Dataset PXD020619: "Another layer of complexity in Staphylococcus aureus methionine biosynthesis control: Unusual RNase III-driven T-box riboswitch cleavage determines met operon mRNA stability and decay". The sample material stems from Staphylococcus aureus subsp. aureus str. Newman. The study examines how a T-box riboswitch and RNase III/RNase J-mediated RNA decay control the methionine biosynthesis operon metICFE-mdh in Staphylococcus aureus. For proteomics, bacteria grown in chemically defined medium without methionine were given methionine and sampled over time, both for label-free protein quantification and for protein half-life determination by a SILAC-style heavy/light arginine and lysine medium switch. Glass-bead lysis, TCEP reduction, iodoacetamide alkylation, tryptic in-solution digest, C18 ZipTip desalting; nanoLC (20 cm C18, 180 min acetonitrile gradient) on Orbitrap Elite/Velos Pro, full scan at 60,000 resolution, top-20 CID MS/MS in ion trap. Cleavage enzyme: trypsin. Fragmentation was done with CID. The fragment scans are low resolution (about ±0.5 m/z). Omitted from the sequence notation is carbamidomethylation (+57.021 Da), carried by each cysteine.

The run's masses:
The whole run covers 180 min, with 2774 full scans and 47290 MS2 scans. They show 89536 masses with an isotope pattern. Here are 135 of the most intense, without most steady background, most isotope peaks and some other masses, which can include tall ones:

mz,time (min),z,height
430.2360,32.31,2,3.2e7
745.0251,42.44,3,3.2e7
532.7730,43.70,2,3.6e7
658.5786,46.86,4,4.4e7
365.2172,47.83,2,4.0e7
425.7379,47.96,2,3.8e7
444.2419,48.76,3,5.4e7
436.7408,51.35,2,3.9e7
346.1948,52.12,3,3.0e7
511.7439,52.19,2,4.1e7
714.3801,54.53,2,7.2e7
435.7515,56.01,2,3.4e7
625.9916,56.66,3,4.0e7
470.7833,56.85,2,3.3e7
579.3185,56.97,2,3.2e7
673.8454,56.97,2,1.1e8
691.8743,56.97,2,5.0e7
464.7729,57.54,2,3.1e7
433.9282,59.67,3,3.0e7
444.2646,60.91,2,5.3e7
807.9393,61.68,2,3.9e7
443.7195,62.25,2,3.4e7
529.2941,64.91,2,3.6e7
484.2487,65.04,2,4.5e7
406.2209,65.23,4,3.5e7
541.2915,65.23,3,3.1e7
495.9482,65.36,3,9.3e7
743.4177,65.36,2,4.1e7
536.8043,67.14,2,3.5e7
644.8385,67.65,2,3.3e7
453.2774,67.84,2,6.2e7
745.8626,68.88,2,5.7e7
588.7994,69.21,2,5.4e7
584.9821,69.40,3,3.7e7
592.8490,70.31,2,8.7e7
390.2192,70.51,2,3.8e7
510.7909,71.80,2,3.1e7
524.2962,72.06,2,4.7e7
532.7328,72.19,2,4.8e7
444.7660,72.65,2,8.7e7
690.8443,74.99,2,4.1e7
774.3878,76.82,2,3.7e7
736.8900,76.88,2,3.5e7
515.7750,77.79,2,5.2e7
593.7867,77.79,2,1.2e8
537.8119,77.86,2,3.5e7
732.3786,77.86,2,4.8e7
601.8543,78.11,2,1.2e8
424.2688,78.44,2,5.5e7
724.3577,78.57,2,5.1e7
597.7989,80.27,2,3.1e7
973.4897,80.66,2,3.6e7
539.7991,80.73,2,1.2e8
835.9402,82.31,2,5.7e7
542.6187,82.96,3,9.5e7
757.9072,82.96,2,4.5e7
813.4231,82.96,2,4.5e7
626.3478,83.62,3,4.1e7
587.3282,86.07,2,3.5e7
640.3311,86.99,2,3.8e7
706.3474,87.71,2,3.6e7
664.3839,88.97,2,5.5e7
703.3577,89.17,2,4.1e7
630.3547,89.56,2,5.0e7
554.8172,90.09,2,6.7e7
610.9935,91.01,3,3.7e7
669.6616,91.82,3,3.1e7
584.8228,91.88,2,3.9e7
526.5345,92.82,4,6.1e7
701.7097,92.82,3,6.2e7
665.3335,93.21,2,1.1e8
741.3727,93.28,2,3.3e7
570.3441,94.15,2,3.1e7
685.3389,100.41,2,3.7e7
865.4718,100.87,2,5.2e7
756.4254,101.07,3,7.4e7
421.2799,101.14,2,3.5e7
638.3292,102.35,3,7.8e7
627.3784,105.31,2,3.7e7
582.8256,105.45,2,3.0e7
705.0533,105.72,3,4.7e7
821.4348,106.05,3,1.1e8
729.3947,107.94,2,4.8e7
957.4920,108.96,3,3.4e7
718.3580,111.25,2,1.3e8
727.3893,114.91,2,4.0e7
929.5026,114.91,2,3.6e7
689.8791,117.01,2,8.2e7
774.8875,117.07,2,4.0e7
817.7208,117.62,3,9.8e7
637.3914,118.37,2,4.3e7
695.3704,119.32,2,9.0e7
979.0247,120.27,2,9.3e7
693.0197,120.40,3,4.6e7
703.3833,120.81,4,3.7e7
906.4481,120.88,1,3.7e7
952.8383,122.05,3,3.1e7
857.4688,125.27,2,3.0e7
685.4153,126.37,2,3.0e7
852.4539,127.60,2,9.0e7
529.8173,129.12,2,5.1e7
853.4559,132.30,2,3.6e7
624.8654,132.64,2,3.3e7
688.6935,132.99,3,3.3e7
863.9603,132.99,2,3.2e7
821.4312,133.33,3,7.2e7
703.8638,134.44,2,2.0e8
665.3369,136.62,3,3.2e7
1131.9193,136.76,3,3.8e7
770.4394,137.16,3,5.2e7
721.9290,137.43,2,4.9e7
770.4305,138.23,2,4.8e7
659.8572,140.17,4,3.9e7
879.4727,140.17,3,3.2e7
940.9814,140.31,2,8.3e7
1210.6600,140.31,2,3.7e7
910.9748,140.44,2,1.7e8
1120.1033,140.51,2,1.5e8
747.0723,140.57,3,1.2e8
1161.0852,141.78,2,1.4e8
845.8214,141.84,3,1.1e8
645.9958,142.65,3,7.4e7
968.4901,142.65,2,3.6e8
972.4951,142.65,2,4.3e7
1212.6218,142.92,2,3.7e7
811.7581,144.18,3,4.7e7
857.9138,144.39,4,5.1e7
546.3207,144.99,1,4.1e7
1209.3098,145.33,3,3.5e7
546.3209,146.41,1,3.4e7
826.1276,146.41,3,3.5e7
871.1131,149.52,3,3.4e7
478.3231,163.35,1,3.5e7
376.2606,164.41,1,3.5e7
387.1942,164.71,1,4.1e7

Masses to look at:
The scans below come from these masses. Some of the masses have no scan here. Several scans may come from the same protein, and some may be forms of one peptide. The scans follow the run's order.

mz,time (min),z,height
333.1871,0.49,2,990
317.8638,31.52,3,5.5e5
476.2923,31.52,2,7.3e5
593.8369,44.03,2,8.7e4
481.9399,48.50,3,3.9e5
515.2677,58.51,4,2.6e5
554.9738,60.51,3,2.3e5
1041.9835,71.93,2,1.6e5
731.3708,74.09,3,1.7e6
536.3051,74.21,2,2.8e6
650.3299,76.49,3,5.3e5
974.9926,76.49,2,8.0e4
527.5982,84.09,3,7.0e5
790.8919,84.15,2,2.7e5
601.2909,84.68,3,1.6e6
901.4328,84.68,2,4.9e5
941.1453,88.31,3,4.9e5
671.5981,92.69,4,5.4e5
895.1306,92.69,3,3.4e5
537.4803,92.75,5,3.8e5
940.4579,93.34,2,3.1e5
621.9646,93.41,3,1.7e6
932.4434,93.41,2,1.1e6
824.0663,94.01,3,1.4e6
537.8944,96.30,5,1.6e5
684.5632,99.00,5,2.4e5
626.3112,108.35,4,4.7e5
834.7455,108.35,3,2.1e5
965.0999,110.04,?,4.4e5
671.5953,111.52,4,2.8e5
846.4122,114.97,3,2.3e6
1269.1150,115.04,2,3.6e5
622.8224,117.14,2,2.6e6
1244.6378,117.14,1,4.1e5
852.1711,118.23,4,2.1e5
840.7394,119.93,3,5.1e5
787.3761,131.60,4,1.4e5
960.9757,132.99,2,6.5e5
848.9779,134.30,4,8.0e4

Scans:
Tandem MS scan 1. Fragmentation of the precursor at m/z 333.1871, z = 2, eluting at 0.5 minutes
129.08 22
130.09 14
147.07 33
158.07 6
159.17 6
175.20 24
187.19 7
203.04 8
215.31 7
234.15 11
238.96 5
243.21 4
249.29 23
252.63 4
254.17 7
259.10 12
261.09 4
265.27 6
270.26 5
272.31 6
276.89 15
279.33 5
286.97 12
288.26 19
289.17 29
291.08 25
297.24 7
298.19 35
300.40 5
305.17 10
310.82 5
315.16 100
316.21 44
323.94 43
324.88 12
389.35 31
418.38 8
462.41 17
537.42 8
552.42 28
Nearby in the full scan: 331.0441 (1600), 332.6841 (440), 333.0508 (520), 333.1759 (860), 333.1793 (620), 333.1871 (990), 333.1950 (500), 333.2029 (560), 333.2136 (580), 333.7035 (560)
Ranking: none found

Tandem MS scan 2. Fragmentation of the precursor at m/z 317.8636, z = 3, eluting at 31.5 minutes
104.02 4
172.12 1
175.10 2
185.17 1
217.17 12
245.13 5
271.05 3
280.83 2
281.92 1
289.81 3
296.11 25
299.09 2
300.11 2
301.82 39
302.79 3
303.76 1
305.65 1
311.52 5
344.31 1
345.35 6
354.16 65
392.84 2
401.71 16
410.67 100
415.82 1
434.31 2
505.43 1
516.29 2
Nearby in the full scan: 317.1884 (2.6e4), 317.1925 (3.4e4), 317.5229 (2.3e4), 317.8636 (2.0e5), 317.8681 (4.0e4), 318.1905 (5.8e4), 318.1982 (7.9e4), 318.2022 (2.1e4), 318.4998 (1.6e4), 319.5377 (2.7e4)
Ranking: {"MLTTAIK[Label:13C(6)15N(2)]R[Label:13C(6)15N(4)]": "confident"}
Fragment matches: 217.17: a2; 245.13: b2; 345.35: y6-H2O^2+; 354.16: y6^2+; 401.71: y7-H2O^2+; 410.67: y7^2+

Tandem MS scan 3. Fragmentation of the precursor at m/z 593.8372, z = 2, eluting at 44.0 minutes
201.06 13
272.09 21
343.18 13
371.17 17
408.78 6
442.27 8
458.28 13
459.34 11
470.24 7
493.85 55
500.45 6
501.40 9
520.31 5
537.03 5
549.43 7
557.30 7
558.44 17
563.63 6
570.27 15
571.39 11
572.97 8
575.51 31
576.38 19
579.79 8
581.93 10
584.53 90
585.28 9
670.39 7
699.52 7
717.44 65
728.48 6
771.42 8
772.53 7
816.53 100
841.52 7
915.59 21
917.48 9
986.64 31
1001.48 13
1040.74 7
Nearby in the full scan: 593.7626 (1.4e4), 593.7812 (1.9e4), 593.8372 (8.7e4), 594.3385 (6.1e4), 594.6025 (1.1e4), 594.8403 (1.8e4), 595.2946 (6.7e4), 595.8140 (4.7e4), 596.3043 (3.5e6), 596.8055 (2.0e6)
Ranking: {"AEAVVEEIKAK": "confident"}
Fragment matches: 201.06: b2; 272.09: b3; 343.18: a4; 371.17: b4; 408.78: y7^2+; 458.28: y8^2+; 459.34: y4; 470.24: b5; 493.85: y9^2+; 549.43: y10-H2O^2+; 558.44: y10^2+; 584.53: prec-H2O^2+; 699.52: y6-H2O; 717.44: y6; 728.48: b7; 816.53: y7; 841.52: b8; 915.59: y8; 986.64: y9; 1040.74: b10

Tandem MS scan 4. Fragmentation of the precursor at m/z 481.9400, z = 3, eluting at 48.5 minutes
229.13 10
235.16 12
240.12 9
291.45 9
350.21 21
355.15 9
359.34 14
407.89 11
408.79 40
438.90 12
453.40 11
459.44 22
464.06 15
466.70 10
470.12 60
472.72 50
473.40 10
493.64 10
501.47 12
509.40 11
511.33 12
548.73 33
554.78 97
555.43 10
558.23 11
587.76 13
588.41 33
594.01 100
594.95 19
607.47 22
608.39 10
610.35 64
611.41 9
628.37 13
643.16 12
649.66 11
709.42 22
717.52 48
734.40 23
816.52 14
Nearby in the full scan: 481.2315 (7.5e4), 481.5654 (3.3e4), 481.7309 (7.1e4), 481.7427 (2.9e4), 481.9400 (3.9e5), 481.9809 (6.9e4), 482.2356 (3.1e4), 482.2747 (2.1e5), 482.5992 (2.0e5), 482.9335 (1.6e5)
Against scan 3, this peptide measures about 257.14 Da heavier. The peaks in common include scan 3's y4, y6, y7, y7^2+ and y10^2+. Moved by the same mass: scan 3's b4 to 628.37 (b6 here).
Ranking: {"EKAEAVVEEIKAK": "confident"}
Fragment matches: 240.12: b2-H2O or y6^3+; 359.34: y6^2+; 408.79: y7^2+; 459.44: y4; 493.64: b9^2+ or y9^2+; 511.33: b5-H2O; 558.23: y10^2+; 588.41: y5; 594.01: y11^2+; 610.35: b6-H2O; 611.41: b6-H2O M+1; 628.37: b6; 709.42: b7-H2O; 717.52: y6; 816.52: y7

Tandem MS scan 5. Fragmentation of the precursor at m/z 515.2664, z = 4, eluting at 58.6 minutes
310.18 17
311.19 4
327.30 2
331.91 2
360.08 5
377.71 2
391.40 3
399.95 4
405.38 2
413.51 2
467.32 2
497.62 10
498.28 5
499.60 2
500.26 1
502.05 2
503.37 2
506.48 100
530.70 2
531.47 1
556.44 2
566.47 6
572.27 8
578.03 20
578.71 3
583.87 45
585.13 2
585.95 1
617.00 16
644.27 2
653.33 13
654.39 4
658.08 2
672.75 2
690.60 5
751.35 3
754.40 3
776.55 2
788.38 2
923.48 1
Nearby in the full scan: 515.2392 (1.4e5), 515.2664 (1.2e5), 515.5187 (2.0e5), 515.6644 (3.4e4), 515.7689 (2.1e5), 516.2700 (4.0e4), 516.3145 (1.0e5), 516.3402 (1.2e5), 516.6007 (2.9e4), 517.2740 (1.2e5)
Ranking: {"KKVCYFTANGITHIDYK": "confident"}
Fragment matches: 310.18: y2; 498.28: b4-H2O; 566.47: y10^2+; 578.03: b15-H2O^3+ or b15-NH3^3+; 583.87: b15^3+; 617.00: y11^2+; 690.60: y12^2+; 776.55: y6

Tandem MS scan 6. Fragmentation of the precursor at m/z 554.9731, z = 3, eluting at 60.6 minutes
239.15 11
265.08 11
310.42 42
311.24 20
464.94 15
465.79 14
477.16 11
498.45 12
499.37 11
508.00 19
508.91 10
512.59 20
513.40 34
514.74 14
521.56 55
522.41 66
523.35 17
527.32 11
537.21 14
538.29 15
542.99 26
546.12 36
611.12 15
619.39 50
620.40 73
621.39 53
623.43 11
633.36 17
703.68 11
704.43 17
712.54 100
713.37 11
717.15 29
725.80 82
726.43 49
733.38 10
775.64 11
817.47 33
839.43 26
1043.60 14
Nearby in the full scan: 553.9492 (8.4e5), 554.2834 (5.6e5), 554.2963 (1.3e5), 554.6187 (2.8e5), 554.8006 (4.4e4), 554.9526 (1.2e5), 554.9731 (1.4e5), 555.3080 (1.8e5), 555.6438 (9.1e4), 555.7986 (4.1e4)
Ranking: unassigned

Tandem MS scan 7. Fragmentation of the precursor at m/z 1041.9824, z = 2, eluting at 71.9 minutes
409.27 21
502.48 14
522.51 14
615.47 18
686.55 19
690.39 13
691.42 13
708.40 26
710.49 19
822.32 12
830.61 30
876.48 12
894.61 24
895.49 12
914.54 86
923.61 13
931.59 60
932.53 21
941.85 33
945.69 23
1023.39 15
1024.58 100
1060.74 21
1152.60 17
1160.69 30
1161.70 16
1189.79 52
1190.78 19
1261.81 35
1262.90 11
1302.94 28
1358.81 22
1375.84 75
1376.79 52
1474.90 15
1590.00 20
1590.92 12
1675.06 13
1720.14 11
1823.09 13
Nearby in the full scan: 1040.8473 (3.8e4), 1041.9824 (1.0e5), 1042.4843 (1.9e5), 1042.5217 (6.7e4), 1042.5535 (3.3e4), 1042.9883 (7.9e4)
Ranking: {"NSYEDVNTNTDGSALQINK": "confident"}
Fragment matches: 502.48: y4; 615.47: y5; 686.55: y6; 690.39: b6-H2O; 691.42: b6-NH3; 708.40: b6; 822.32: b7; 830.61: y8; 923.61: b8; 941.85: y17^2+; 945.69: y9; 1160.69: y11; 1161.70: y11 M+1; 1261.81: y12; 1262.90: y12 M+1; 1358.81: y13-NH3; 1375.84: y13; 1376.79: y13 M+1; 1474.90: y14; 1590.00: y15; 1590.92: y15 M+1

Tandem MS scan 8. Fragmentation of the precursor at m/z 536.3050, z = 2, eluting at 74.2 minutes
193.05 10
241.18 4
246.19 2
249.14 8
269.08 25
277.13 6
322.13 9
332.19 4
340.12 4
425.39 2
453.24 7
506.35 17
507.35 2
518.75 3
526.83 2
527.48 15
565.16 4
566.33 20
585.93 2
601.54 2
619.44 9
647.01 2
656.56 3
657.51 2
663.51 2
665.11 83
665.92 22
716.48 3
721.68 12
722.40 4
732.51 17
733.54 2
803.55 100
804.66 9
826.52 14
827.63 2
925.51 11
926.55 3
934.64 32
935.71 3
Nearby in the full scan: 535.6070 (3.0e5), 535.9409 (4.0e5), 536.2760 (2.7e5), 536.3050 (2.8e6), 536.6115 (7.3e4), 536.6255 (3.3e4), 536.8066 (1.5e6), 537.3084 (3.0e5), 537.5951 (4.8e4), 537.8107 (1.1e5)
Ranking: {"HMALLPYVK": "confident"}
Fragment matches: 241.18: a2; 246.19: y2; 269.08: b2; 322.13: b3-H2O; 332.19: b6^2+; 340.12: b3; 453.24: b4; 506.35: y4; 507.35: y4 M+1; 527.48: prec-H2O^2+; 566.33: b5; 619.44: y5; 732.51: y6; 733.54: y6 M+1; 803.55: y7; 804.66: y7 M+1; 826.52: b7; 827.63: b7 M+1; 925.51: b8; 926.55: b8 M+1; 934.64: y8; 935.71: y8 M+1

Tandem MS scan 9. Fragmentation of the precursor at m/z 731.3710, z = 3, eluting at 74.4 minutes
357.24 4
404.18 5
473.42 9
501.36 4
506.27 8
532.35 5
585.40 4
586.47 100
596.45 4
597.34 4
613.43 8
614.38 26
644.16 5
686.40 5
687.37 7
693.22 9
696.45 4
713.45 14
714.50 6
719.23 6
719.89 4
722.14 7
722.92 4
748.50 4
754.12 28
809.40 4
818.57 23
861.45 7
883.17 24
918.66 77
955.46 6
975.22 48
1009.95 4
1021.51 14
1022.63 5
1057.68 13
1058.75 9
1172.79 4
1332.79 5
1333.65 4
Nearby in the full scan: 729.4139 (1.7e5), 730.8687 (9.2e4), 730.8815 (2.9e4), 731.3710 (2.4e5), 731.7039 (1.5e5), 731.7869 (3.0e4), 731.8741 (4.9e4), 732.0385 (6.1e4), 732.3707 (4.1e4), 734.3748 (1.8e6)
Ranking: {"DKIAEEGYDPEYGARPLIR": "confident"}
Fragment matches: 357.24: b3; 473.42: y8^2+; 586.47: y10^2+; 644.16: y11^2+; 686.40: b6; 693.22: y18^3+; 754.12: y13^2+; 809.40: y14-H2O^2+; 818.57: y14^2+; 883.17: y15^2+; 918.66: y16^2+; 975.22: y17^2+; 1021.51: b9; 1022.63: b9 M+1; 1057.68: y9-NH3; 1058.75: y9-NH3 M+1

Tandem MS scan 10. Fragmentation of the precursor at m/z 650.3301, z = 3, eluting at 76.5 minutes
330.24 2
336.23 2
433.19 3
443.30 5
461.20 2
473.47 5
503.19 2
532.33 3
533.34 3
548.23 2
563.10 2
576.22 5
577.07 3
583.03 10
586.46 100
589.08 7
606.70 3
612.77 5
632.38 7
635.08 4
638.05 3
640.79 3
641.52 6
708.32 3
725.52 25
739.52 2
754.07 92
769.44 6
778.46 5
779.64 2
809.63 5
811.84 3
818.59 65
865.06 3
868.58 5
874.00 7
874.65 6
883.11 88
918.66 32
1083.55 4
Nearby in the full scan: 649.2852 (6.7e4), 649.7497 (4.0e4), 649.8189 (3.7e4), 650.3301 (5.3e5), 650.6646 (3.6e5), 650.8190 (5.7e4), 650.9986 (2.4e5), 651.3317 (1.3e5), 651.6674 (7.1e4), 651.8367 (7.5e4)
Against scan 9, this peptide measures about 243.12 Da lighter. The peaks in common include that scan's y8^2+, y10^2+, y13^2+, y14^2+, y15^2+ and y16^2+. Shifted by that mass: scan 9's b6 to 443.30 (b4 here), b9 to 778.46 (b7 here).
Ranking: {"IAEEGYDPEYGARPLIR": "fairly confident"}
Fragment matches: 443.30: b4; 473.47: y8^2+; 583.03: y15-H2O^3+; 586.46: y10^2+; 725.52: y6 or y12^2+; 754.07: y13^2+; 778.46: b7; 779.64: b7 M+1; 818.59: y14^2+; 883.11: y15^2+; 918.66: y16^2+

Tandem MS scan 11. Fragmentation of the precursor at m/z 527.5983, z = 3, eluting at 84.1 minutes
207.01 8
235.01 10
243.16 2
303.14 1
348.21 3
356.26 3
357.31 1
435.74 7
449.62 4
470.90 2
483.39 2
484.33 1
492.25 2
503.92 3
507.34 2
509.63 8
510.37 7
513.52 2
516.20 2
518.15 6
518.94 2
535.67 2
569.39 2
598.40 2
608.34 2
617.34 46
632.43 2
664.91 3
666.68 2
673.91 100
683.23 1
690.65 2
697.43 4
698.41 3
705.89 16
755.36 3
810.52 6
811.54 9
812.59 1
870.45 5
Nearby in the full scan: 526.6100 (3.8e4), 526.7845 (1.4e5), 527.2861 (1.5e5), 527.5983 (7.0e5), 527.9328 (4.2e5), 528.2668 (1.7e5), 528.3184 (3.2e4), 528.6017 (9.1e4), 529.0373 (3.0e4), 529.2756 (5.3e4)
Ranking: {"AYLYSLPYHYYK": "confident"}
Fragment matches: 207.01: a2; 235.01: b2; 348.21: b3; 356.26: b6^2+; 435.74: y6^2+; 492.25: y7^2+; 617.34: y9^2+; 664.91: y10-H2O^2+; 673.91: y10^2+; 870.45: y6

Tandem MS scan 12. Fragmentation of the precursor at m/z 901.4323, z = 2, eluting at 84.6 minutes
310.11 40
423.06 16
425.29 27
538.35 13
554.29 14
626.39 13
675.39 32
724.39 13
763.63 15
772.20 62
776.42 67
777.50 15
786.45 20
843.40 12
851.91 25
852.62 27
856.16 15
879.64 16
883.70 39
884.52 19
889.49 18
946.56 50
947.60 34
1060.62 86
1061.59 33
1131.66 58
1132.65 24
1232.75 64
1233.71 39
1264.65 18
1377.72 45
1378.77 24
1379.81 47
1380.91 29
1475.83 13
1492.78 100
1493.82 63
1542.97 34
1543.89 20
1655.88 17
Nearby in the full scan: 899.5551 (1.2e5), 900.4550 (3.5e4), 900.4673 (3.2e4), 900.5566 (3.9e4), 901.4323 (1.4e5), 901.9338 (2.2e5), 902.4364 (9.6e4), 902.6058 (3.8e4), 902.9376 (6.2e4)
Ranking: {"VCYFTANGITHIDYK": "confident"}
Fragment matches: 310.11: y2; 423.06: b3; 425.29: y3; 538.35: y4; 675.39: y5; 724.39: b6-H2O; 772.20: y13^2+; 776.42: y6; 777.50: y6 M+1; 851.91: y14^2+; 889.49: y7; 946.56: y8; 947.60: y8 M+1; 1060.62: y9; 1061.59: y9 M+1; 1131.66: y10; 1132.65: y10 M+1; 1232.75: y11; 1233.71: y11 M+1; 1264.65: b11; 1377.72: b12; 1378.77: b12 M+1; 1379.81: y12; 1380.91: y12 M+1; 1475.83: b13-NH3; 1492.78: b13; 1493.82: b13 M+1; 1542.97: y13; 1543.89: y13 M+1; 1655.88: b14

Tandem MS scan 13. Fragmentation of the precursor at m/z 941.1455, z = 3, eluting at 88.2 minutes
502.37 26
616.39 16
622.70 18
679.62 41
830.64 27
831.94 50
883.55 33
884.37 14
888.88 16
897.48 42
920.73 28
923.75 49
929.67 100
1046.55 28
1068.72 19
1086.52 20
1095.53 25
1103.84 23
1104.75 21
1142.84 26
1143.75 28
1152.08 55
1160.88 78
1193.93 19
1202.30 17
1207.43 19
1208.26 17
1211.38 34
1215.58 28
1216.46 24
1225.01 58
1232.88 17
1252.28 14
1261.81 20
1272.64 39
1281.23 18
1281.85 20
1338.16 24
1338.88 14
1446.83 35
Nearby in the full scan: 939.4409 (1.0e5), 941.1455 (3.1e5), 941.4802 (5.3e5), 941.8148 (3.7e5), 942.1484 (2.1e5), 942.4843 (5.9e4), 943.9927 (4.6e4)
Compared with scan 7, the neutral mass is about 738.46 Da heavier. The peaks in common include scan 7's y4, y8 and y12. Shifted by that mass: that scan's b6 to 1446.83 (b13 here).
Ranking: {"SLTVPIKNSYEDVNTNTDGSALQINK": "confident"}
Fragment matches: 502.37: y4; 679.62: y13-H2O^2+; 830.64: y8; 888.88: b16^2+; 923.75: b9-NH3; 1046.55: y10; 1068.72: b20^2+; 1103.84: b10; 1142.84: y11-H2O; 1143.75: y11-NH3; 1160.88: y11 or b22^2+; 1202.30: y22-H2O^2+; 1211.38: y22^2+; 1225.01: b23^2+; 1232.88: b11; 1261.81: y12; 1281.23: b24^2+; 1338.16: b25^2+; 1446.83: b13

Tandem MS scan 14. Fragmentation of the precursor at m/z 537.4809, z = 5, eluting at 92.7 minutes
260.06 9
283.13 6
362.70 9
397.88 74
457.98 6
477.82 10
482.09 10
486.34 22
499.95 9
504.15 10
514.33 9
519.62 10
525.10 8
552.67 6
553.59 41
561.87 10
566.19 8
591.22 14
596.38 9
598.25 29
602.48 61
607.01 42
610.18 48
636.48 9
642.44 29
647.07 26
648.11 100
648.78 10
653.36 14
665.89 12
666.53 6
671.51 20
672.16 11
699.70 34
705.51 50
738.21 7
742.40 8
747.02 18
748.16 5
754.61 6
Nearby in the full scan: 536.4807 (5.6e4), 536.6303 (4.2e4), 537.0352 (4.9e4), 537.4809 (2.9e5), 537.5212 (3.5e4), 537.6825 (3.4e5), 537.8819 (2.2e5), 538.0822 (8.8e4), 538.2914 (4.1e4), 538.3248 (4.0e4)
Ranking: {"VCYFTANGITHIDYK[Label:13C(6)15N(2)]DTELLK[Label:13C(6)15N(2)]R[Label:13C(6)15N(4)]": "confident"}
Fragment matches: 260.06: b2; 553.59: y13^3+; 591.22: y14^3+; 596.38: y9^2+; 598.25: b15^3+; 610.18: y15^3+; 636.48: b16^3+; 648.11: y16^3+; 653.36: b5-H2O; 705.51: y18^3+; 742.40: b6; 747.02: b13^2+; 754.61: y19^3+

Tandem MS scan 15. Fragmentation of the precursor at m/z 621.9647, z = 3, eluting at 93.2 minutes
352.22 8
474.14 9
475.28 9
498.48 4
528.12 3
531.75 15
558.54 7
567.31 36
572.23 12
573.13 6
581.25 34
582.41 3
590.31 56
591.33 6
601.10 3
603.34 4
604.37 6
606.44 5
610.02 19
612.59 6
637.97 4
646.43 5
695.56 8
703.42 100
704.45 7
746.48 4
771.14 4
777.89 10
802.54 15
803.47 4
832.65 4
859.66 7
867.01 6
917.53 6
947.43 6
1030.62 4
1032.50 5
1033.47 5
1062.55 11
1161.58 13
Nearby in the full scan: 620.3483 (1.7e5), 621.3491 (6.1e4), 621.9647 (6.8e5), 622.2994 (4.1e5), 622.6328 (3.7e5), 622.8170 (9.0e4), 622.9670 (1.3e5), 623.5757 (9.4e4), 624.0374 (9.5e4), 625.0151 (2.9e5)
Ranking: {"MKEQEWDDVIDTNLK": "confident"}
Fragment matches: 352.22: y6^2+; 474.14: b7^2+; 475.28: y4; 531.75: b8^2+; 572.23: b9-H2O^2+ or y5-H2O; 581.25: b9^2+; 590.31: y5; 591.33: y5 M+1; 610.02: y10^2+; 637.97: b10^2+; 646.43: b5; 695.56: b11^2+; 703.42: y6; 704.45: y6 M+1; 802.54: y7; 803.47: y7 M+1; 859.66: b14^2+; 867.01: y14^2+; 917.53: y8; 947.43: b7; 1032.50: y9; 1062.55: b8; 1161.58: b9

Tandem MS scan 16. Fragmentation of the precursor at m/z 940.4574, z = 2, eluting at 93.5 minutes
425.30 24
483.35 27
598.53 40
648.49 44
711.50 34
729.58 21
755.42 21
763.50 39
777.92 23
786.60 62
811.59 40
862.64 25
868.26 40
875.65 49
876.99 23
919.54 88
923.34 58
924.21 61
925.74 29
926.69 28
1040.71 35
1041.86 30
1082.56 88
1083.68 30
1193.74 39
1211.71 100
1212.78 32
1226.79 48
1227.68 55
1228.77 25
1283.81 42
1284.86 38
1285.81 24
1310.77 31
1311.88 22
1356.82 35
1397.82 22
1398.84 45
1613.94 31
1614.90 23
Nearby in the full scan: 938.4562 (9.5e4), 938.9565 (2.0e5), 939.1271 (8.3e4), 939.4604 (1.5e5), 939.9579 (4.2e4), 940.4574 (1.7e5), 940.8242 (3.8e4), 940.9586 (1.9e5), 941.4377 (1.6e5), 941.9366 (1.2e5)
Ranking: {"MK[Label:13C(6)15N(2)]EQEWDDVIDTNLK[Label:13C(6)15N(2)]": "leaning"}
Fragment matches: 483.35: y4; 598.53: y5; 711.50: y6; 925.74: y8; 1040.71: y9; 1226.79: y10; 1397.82: b11

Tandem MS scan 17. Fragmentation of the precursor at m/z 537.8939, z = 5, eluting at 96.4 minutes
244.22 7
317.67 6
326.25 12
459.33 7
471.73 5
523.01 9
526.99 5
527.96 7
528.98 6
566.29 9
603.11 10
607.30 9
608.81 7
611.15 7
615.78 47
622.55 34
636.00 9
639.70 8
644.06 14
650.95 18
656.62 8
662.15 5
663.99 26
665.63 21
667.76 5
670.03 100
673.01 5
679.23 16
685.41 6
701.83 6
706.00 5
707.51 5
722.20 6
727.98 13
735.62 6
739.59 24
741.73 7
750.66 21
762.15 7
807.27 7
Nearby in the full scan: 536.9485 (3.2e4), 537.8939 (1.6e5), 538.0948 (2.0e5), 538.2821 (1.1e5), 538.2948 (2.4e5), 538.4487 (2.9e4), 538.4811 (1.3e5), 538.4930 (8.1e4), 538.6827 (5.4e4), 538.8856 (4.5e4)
Ranking: {"LNHSNIGTEHLLLGLMKEPEGIAAK": "confident"}
Fragment matches: 459.33: y5; 471.73: y9^2+; 566.29: b5; 608.81: b11^2+; 622.55: y12^2+; 650.95: y18^3+; 656.62: b12-H2O^2+; 665.63: b12^2+; 670.03: y19^3+ or y13-H2O^2+; 679.23: b6 or y13^2+; 685.41: y7; 735.62: y14^2+; 750.66: b14^2+

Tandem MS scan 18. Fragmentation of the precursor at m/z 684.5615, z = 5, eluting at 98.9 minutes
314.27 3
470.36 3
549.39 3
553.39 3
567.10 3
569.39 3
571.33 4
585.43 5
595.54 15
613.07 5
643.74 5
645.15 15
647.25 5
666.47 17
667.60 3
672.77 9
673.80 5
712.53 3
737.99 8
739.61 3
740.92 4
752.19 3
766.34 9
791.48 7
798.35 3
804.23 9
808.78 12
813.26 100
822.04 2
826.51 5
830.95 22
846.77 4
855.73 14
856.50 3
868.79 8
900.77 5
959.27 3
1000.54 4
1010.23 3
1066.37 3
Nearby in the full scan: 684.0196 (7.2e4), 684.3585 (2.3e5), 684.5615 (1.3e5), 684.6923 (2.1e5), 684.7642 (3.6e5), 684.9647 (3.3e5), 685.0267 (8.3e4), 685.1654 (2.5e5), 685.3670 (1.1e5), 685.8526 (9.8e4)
Ranking: {"VASTITSHDAGYLDKDLETIVGVQTEKPFKR": "fairly confident"}
Fragment matches: 595.54: y10^2+; 645.15: y11^2+; 804.23: y6; 813.26: y21^3+

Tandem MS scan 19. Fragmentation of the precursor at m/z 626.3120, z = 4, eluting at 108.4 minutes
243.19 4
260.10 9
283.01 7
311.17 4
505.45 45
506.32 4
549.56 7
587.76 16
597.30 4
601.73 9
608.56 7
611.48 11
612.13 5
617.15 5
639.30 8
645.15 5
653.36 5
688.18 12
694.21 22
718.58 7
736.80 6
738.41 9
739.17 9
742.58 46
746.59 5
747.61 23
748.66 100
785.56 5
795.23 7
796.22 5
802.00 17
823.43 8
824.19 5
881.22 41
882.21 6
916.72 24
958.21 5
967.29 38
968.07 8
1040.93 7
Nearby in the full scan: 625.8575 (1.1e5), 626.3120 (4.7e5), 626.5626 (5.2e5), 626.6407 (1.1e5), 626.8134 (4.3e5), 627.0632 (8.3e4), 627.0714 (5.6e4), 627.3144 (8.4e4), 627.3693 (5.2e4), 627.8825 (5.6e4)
Against scan 14, this peptide measures about 181.15 Da lighter. Moved by the same mass, divided by the ion's charge: scan 14's y9^2+ to 505.45 (y8^2+ here), y15^3+ to 549.56 (y14^3+ here), y16^3+ to 587.76 (y15^3+ here), y19^3+ to 694.21 (y18^3+ here).
Ranking: {"VCYFTAN[Deamidated]GITHIDYKDTELLK": "fairly confident"}
Fragment matches: 260.10: b2 or y2; 505.45: y8^2+; 549.56: y14^3+; 587.76: y15^3+; 653.36: b5-H2O; 688.18: y11^2+; 694.21: y18^3+; 718.58: y6; 738.41: y12^2+ or b13-H2O^2+; 747.61: b13^2+; 748.66: y19^3+ or b19^3+; 795.23: y13^2+; 802.00: y20^3+; 823.43: y14^2+; 881.22: y15^2+; 916.72: y16^2+; 958.21: y17-H2O^2+; 967.29: y17^2+; 1040.93: y18^2+

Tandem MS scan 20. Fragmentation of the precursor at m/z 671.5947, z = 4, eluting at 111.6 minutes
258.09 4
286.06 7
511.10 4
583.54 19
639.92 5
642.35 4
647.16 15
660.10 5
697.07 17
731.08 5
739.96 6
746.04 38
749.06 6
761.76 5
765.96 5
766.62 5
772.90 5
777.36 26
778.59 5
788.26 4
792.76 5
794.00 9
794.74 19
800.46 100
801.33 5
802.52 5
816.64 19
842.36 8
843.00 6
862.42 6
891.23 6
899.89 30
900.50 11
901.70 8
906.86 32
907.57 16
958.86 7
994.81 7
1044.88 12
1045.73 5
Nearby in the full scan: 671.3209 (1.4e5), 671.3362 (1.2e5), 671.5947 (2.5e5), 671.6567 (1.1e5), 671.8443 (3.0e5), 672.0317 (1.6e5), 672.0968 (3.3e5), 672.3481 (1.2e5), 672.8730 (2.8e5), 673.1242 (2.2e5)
Ranking: {"[Delta:H(2)C(2)]-VCYFTANGITHIDYKDTELLKR": "leaning"}
Fragment matches: 258.09: a2; 286.06: b2; 583.54: y9^2+; 746.04: y19^3+; 765.96: y12^2+; 800.46: y20^3+; 816.64: y13^2+; 958.86: y16^2+; 1044.88: y18^2+

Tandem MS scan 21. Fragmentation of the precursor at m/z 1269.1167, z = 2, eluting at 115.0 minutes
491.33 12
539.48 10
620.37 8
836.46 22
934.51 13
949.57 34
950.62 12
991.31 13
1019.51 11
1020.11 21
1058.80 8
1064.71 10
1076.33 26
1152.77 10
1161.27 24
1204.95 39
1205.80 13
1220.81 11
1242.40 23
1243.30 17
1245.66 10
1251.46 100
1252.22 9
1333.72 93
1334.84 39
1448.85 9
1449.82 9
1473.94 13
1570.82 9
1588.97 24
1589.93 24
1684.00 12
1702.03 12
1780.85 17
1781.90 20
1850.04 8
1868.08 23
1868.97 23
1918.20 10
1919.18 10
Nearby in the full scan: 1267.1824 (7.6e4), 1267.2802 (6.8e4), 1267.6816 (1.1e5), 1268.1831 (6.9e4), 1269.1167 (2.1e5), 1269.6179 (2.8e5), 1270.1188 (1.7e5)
Ranking: {"ESGLLGLSGTSSDLRDLSEEAESGK": "confident"}
Fragment matches: 491.33: y5; 539.48: b6-H2O; 620.37: y6; 836.46: y8; 934.51: y18^2+; 949.57: y9; 950.62: y9 M+1; 991.31: y19^2+; 1019.51: y20^2+; 1064.71: y10; 1076.33: y21^2+; 1161.27: y23^2+; 1204.95: y24^2+; 1220.81: y11; 1333.72: y12; 1334.84: y12 M+1; 1448.85: y13; 1449.82: y13 M+1; 1473.94: b15; 1570.82: b16-H2O; 1588.97: b16; 1589.93: b16 M+1; 1684.00: b17-H2O; 1702.03: b17; 1780.85: y17; 1781.90: y17 M+1; 1850.04: y18-H2O; 1868.08: y18; 1868.97: y18 M+1; 1918.20: b19; 1919.18: b19 M+1

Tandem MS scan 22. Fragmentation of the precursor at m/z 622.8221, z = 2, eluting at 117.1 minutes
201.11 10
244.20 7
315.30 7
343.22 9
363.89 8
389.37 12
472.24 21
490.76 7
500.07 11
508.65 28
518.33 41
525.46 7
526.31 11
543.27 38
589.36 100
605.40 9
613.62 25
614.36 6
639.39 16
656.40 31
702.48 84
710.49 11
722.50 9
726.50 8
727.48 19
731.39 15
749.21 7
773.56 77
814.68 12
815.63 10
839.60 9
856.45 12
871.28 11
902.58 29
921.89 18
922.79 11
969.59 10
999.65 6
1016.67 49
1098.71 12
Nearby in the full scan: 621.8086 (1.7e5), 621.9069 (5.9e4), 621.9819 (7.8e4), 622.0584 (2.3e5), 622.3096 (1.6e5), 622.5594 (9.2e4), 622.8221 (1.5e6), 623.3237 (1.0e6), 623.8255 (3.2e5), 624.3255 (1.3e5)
Ranking: {"DLNEAIAELEK": "confident"}
Fragment matches: 201.11: a2; 315.30: a3; 343.22: b3; 389.37: y3; 472.24: b4; 500.07: y9-H2O^2+; 518.33: y4; 525.46: b5-H2O; 526.31: b5-NH3; 543.27: b5; 589.36: y5; 639.39: b6-NH3; 656.40: b6; 702.48: y6; 710.49: b7-NH3; 727.48: b7; 773.56: y7; 856.45: b8; 902.58: y8; 969.59: b9; 999.65: y9-NH3; 1016.67: y9; 1098.71: b10

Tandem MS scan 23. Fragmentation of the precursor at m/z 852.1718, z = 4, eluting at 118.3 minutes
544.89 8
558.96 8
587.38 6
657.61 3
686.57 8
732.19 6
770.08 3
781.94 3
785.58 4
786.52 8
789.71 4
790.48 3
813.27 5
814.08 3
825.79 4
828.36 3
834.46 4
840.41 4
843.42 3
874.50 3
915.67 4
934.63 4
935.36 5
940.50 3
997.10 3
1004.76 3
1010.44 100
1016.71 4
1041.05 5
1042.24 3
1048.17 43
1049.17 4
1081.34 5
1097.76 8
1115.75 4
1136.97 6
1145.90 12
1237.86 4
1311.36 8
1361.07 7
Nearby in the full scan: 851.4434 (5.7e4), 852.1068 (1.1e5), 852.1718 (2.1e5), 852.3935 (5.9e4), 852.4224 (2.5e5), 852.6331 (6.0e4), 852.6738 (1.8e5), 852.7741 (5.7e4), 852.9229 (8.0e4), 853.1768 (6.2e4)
Ranking: {"TYLPEGPKYYPDDQISDHPEQFVVGEIIR": "confident"}
Fragment matches: 587.38: y5; 686.57: y6; 785.58: y7; 834.46: b14^2+; 1010.44: y26^3+; 1048.17: y27^3+; 1097.76: y19^2+; 1237.86: b21^2+; 1311.36: b22^2+

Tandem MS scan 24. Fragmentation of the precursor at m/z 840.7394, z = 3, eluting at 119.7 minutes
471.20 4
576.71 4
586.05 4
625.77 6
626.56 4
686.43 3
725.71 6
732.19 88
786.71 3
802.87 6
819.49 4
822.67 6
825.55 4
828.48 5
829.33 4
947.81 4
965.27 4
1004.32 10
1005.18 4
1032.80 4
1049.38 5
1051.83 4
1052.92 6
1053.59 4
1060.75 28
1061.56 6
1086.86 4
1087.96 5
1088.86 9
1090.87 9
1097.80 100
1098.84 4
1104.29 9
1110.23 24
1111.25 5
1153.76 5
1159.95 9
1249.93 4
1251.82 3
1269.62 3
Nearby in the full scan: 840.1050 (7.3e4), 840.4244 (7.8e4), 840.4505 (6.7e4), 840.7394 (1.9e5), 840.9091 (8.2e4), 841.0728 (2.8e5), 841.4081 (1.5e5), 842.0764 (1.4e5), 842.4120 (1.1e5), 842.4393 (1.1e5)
Ranking: {"YYPDDQISDHPEQFVVGEIIR": "tentative"}
Fragment matches: 686.43: y6; 732.19: y19^3+; 1060.75: y9 or b18^2+; 1088.86: y19-H2O^2+ or y19-NH3^2+; 1097.80: y19^2+

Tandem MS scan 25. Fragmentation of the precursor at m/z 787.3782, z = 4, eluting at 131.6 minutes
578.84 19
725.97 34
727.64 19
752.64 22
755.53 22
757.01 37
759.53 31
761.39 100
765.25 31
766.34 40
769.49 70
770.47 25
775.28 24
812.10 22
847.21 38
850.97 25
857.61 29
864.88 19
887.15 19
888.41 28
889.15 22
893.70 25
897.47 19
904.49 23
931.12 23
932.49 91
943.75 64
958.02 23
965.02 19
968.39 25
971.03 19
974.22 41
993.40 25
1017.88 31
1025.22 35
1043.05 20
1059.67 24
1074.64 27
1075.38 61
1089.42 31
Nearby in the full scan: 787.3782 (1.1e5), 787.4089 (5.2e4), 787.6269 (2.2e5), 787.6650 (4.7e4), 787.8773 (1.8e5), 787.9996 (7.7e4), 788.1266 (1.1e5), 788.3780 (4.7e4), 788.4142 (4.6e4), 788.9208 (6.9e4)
Ranking: no reliable match

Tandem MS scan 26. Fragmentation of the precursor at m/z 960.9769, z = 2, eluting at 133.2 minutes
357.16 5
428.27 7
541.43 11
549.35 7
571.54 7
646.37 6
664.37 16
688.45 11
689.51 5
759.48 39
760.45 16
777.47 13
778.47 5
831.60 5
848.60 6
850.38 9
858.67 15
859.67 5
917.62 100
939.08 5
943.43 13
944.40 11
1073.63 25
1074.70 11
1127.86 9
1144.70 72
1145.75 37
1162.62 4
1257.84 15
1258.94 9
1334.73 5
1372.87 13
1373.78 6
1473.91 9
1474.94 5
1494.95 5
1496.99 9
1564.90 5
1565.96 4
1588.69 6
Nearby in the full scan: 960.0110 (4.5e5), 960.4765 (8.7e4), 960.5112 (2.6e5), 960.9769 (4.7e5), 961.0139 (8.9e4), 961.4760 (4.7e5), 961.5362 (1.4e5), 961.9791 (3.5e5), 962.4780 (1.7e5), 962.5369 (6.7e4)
Ranking: {"FGQDTDIANTVAFLASDK[Label:13C(6)15N(2)]": "confident"}
Fragment matches: 357.16: y3; 428.27: y4; 541.43: y5; 549.35: b5; 646.37: b6-H2O; 664.37: b6; 688.45: y6; 689.51: y6 M+1; 759.48: y7; 777.47: b7; 778.47: b7 M+1; 831.60: b8-NH3; 848.60: b8; 858.67: y8; 859.67: y8 M+1; 1073.63: y10; 1074.70: y10 M+1; 1144.70: y11; 1145.75: y11 M+1; 1162.62: b11; 1257.84: y12; 1258.94: y12 M+1; 1372.87: y13; 1373.78: y13 M+1; 1473.91: y14; 1474.94: y14 M+1; 1564.90: b15; 1565.96: b15 M+1

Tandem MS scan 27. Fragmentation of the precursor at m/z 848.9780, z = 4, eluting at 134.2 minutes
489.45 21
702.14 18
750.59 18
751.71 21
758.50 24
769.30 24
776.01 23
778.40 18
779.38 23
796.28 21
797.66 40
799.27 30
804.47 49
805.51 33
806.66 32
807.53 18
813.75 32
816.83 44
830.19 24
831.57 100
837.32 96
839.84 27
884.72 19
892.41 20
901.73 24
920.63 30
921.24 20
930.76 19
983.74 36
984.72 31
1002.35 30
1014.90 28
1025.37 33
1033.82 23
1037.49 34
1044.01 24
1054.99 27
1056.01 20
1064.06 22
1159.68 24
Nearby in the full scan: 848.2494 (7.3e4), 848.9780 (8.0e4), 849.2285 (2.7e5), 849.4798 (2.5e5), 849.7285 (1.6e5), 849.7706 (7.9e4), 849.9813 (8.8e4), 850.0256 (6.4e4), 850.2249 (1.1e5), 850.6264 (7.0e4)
Ranking: {"GLLPGNGAITSVVSVSTGVSPQFIGKPEPIIMVK": "fairly confident"}
Fragment matches: 750.59: y13^2+; 920.63: y17^2+; 1014.90: y19^2+; 1037.49: y31^3+; 1064.06: y20^2+

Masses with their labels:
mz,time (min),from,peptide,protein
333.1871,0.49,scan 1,unknown,-
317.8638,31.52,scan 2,MLTTAIK[Label:13C(6)15N(2)]R[Label:13C(6)15N(4)],rpsR
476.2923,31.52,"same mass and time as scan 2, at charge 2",MLTTAIK[Label:13C(6)15N(2)]R[Label:13C(6)15N(4)],rpsR
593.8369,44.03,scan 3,AEAVVEEIKAK,fabG
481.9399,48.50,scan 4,EKAEAVVEEIKAK,fabG
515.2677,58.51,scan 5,KKVCYFTANGITHIDYK,rpsR
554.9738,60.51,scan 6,unknown,-
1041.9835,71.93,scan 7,NSYEDVNTNTDGSALQINK,msrR
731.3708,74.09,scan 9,DKIAEEGYDPEYGARPLIR,clpC
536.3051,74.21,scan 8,HMALLPYVK,rpsR
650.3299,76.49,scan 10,IAEEGYDPEYGARPLIR,clpC
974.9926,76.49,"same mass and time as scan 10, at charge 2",IAEEGYDPEYGARPLIR,clpC
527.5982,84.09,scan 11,AYLYSLPYHYYK,ackA
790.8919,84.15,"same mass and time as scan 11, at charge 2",AYLYSLPYHYYK,ackA
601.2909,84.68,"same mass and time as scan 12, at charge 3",VCYFTANGITHIDYK,rpsR
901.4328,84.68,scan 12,VCYFTANGITHIDYK,rpsR
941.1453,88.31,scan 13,SLTVPIKNSYEDVNTNTDGSALQINK,msrR
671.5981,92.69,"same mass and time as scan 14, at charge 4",VCYFTANGITHIDYK[Label:13C(6)15N(2)]DTELLK[Label:13C(6)15N(2)]R[Label:13C(6)15N(4)],rpsR
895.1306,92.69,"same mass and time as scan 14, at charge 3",VCYFTANGITHIDYK[Label:13C(6)15N(2)]DTELLK[Label:13C(6)15N(2)]R[Label:13C(6)15N(4)],rpsR
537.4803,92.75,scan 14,VCYFTANGITHIDYK[Label:13C(6)15N(2)]DTELLK[Label:13C(6)15N(2)]R[Label:13C(6)15N(4)],rpsR
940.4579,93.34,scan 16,MK[Label:13C(6)15N(2)]EQEWDDVIDTNLK[Label:13C(6)15N(2)] (uncertain),"fabG, if the peptide is right"
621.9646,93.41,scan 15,MKEQEWDDVIDTNLK,fabG
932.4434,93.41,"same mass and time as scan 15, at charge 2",MKEQEWDDVIDTNLK,fabG
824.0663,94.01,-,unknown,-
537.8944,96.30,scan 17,LNHSNIGTEHLLLGLMKEPEGIAAK,clpC
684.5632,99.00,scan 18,VASTITSHDAGYLDKDLETIVGVQTEKPFKR,pflB
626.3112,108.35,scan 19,VCYFTAN[Deamidated]GITHIDYKDTELLK,rpsR
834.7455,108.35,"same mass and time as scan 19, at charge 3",VCYFTAN[Deamidated]GITHIDYKDTELLK,rpsR
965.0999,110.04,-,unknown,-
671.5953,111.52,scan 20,[Delta:H(2)C(2)]-VCYFTANGITHIDYKDTELLKR (uncertain),"rpsR, if the peptide is right"
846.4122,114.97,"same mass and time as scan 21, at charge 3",ESGLLGLSGTSSDLRDLSEEAESGK,ackA
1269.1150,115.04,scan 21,ESGLLGLSGTSSDLRDLSEEAESGK,ackA
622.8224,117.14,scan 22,DLNEAIAELEK,nagD
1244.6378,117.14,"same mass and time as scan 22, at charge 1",DLNEAIAELEK,nagD
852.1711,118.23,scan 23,TYLPEGPKYYPDDQISDHPEQFVVGEIIR,era
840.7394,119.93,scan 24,YYPDDQISDHPEQFVVGEIIR (uncertain),"era, if the peptide is right"
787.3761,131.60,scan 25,unknown,-
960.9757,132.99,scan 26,FGQDTDIANTVAFLASDK[Label:13C(6)15N(2)],fabG
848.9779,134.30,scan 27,GLLPGNGAITSVVSVSTGVSPQFIGKPEPIIMVK,nagD

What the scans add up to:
- Scans 2, 5, 8, 12, 14 and 19: 6 peptides of Small ribosomal subunit protein bS18 (rpsR, A6QE49). These scans cover residues 13-36, 59-66 and 69-77 of its 80 residues. Scan 20 may belong here too.
- Scans 3, 4, 15 and 26: 4 peptides of 3-oxoacyl-[acyl-carrier-protein] reductase FabG (fabG, P0A0H9). These scans cover residues 40-52, 101-115 and 212-229 of its 246 residues. Scan 16 may belong here too.
- Scans 7 and 13: 2 peptides of Regulatory protein MsrR (msrR, Q931S1). These scans cover residues 288-313 of its 327 residues.
- Scans 9, 10 and 17: 3 peptides of ATP-dependent Clp protease ATP-binding subunit ClpC (clpC, Q99W78). These scans cover residues 24-48 and 749-767 of its 818 residues.
- Scans 11 and 21: 2 peptides of Acetate kinase (ackA, A6QHP5). These scans cover residues 158-169 and 270-294 of its 400 residues.
- Scans 22 and 27: 2 peptides of Acid sugar phosphatase (nagD, Q99VE8). These scans cover residues 157-190 and 249-259 of its 259 residues.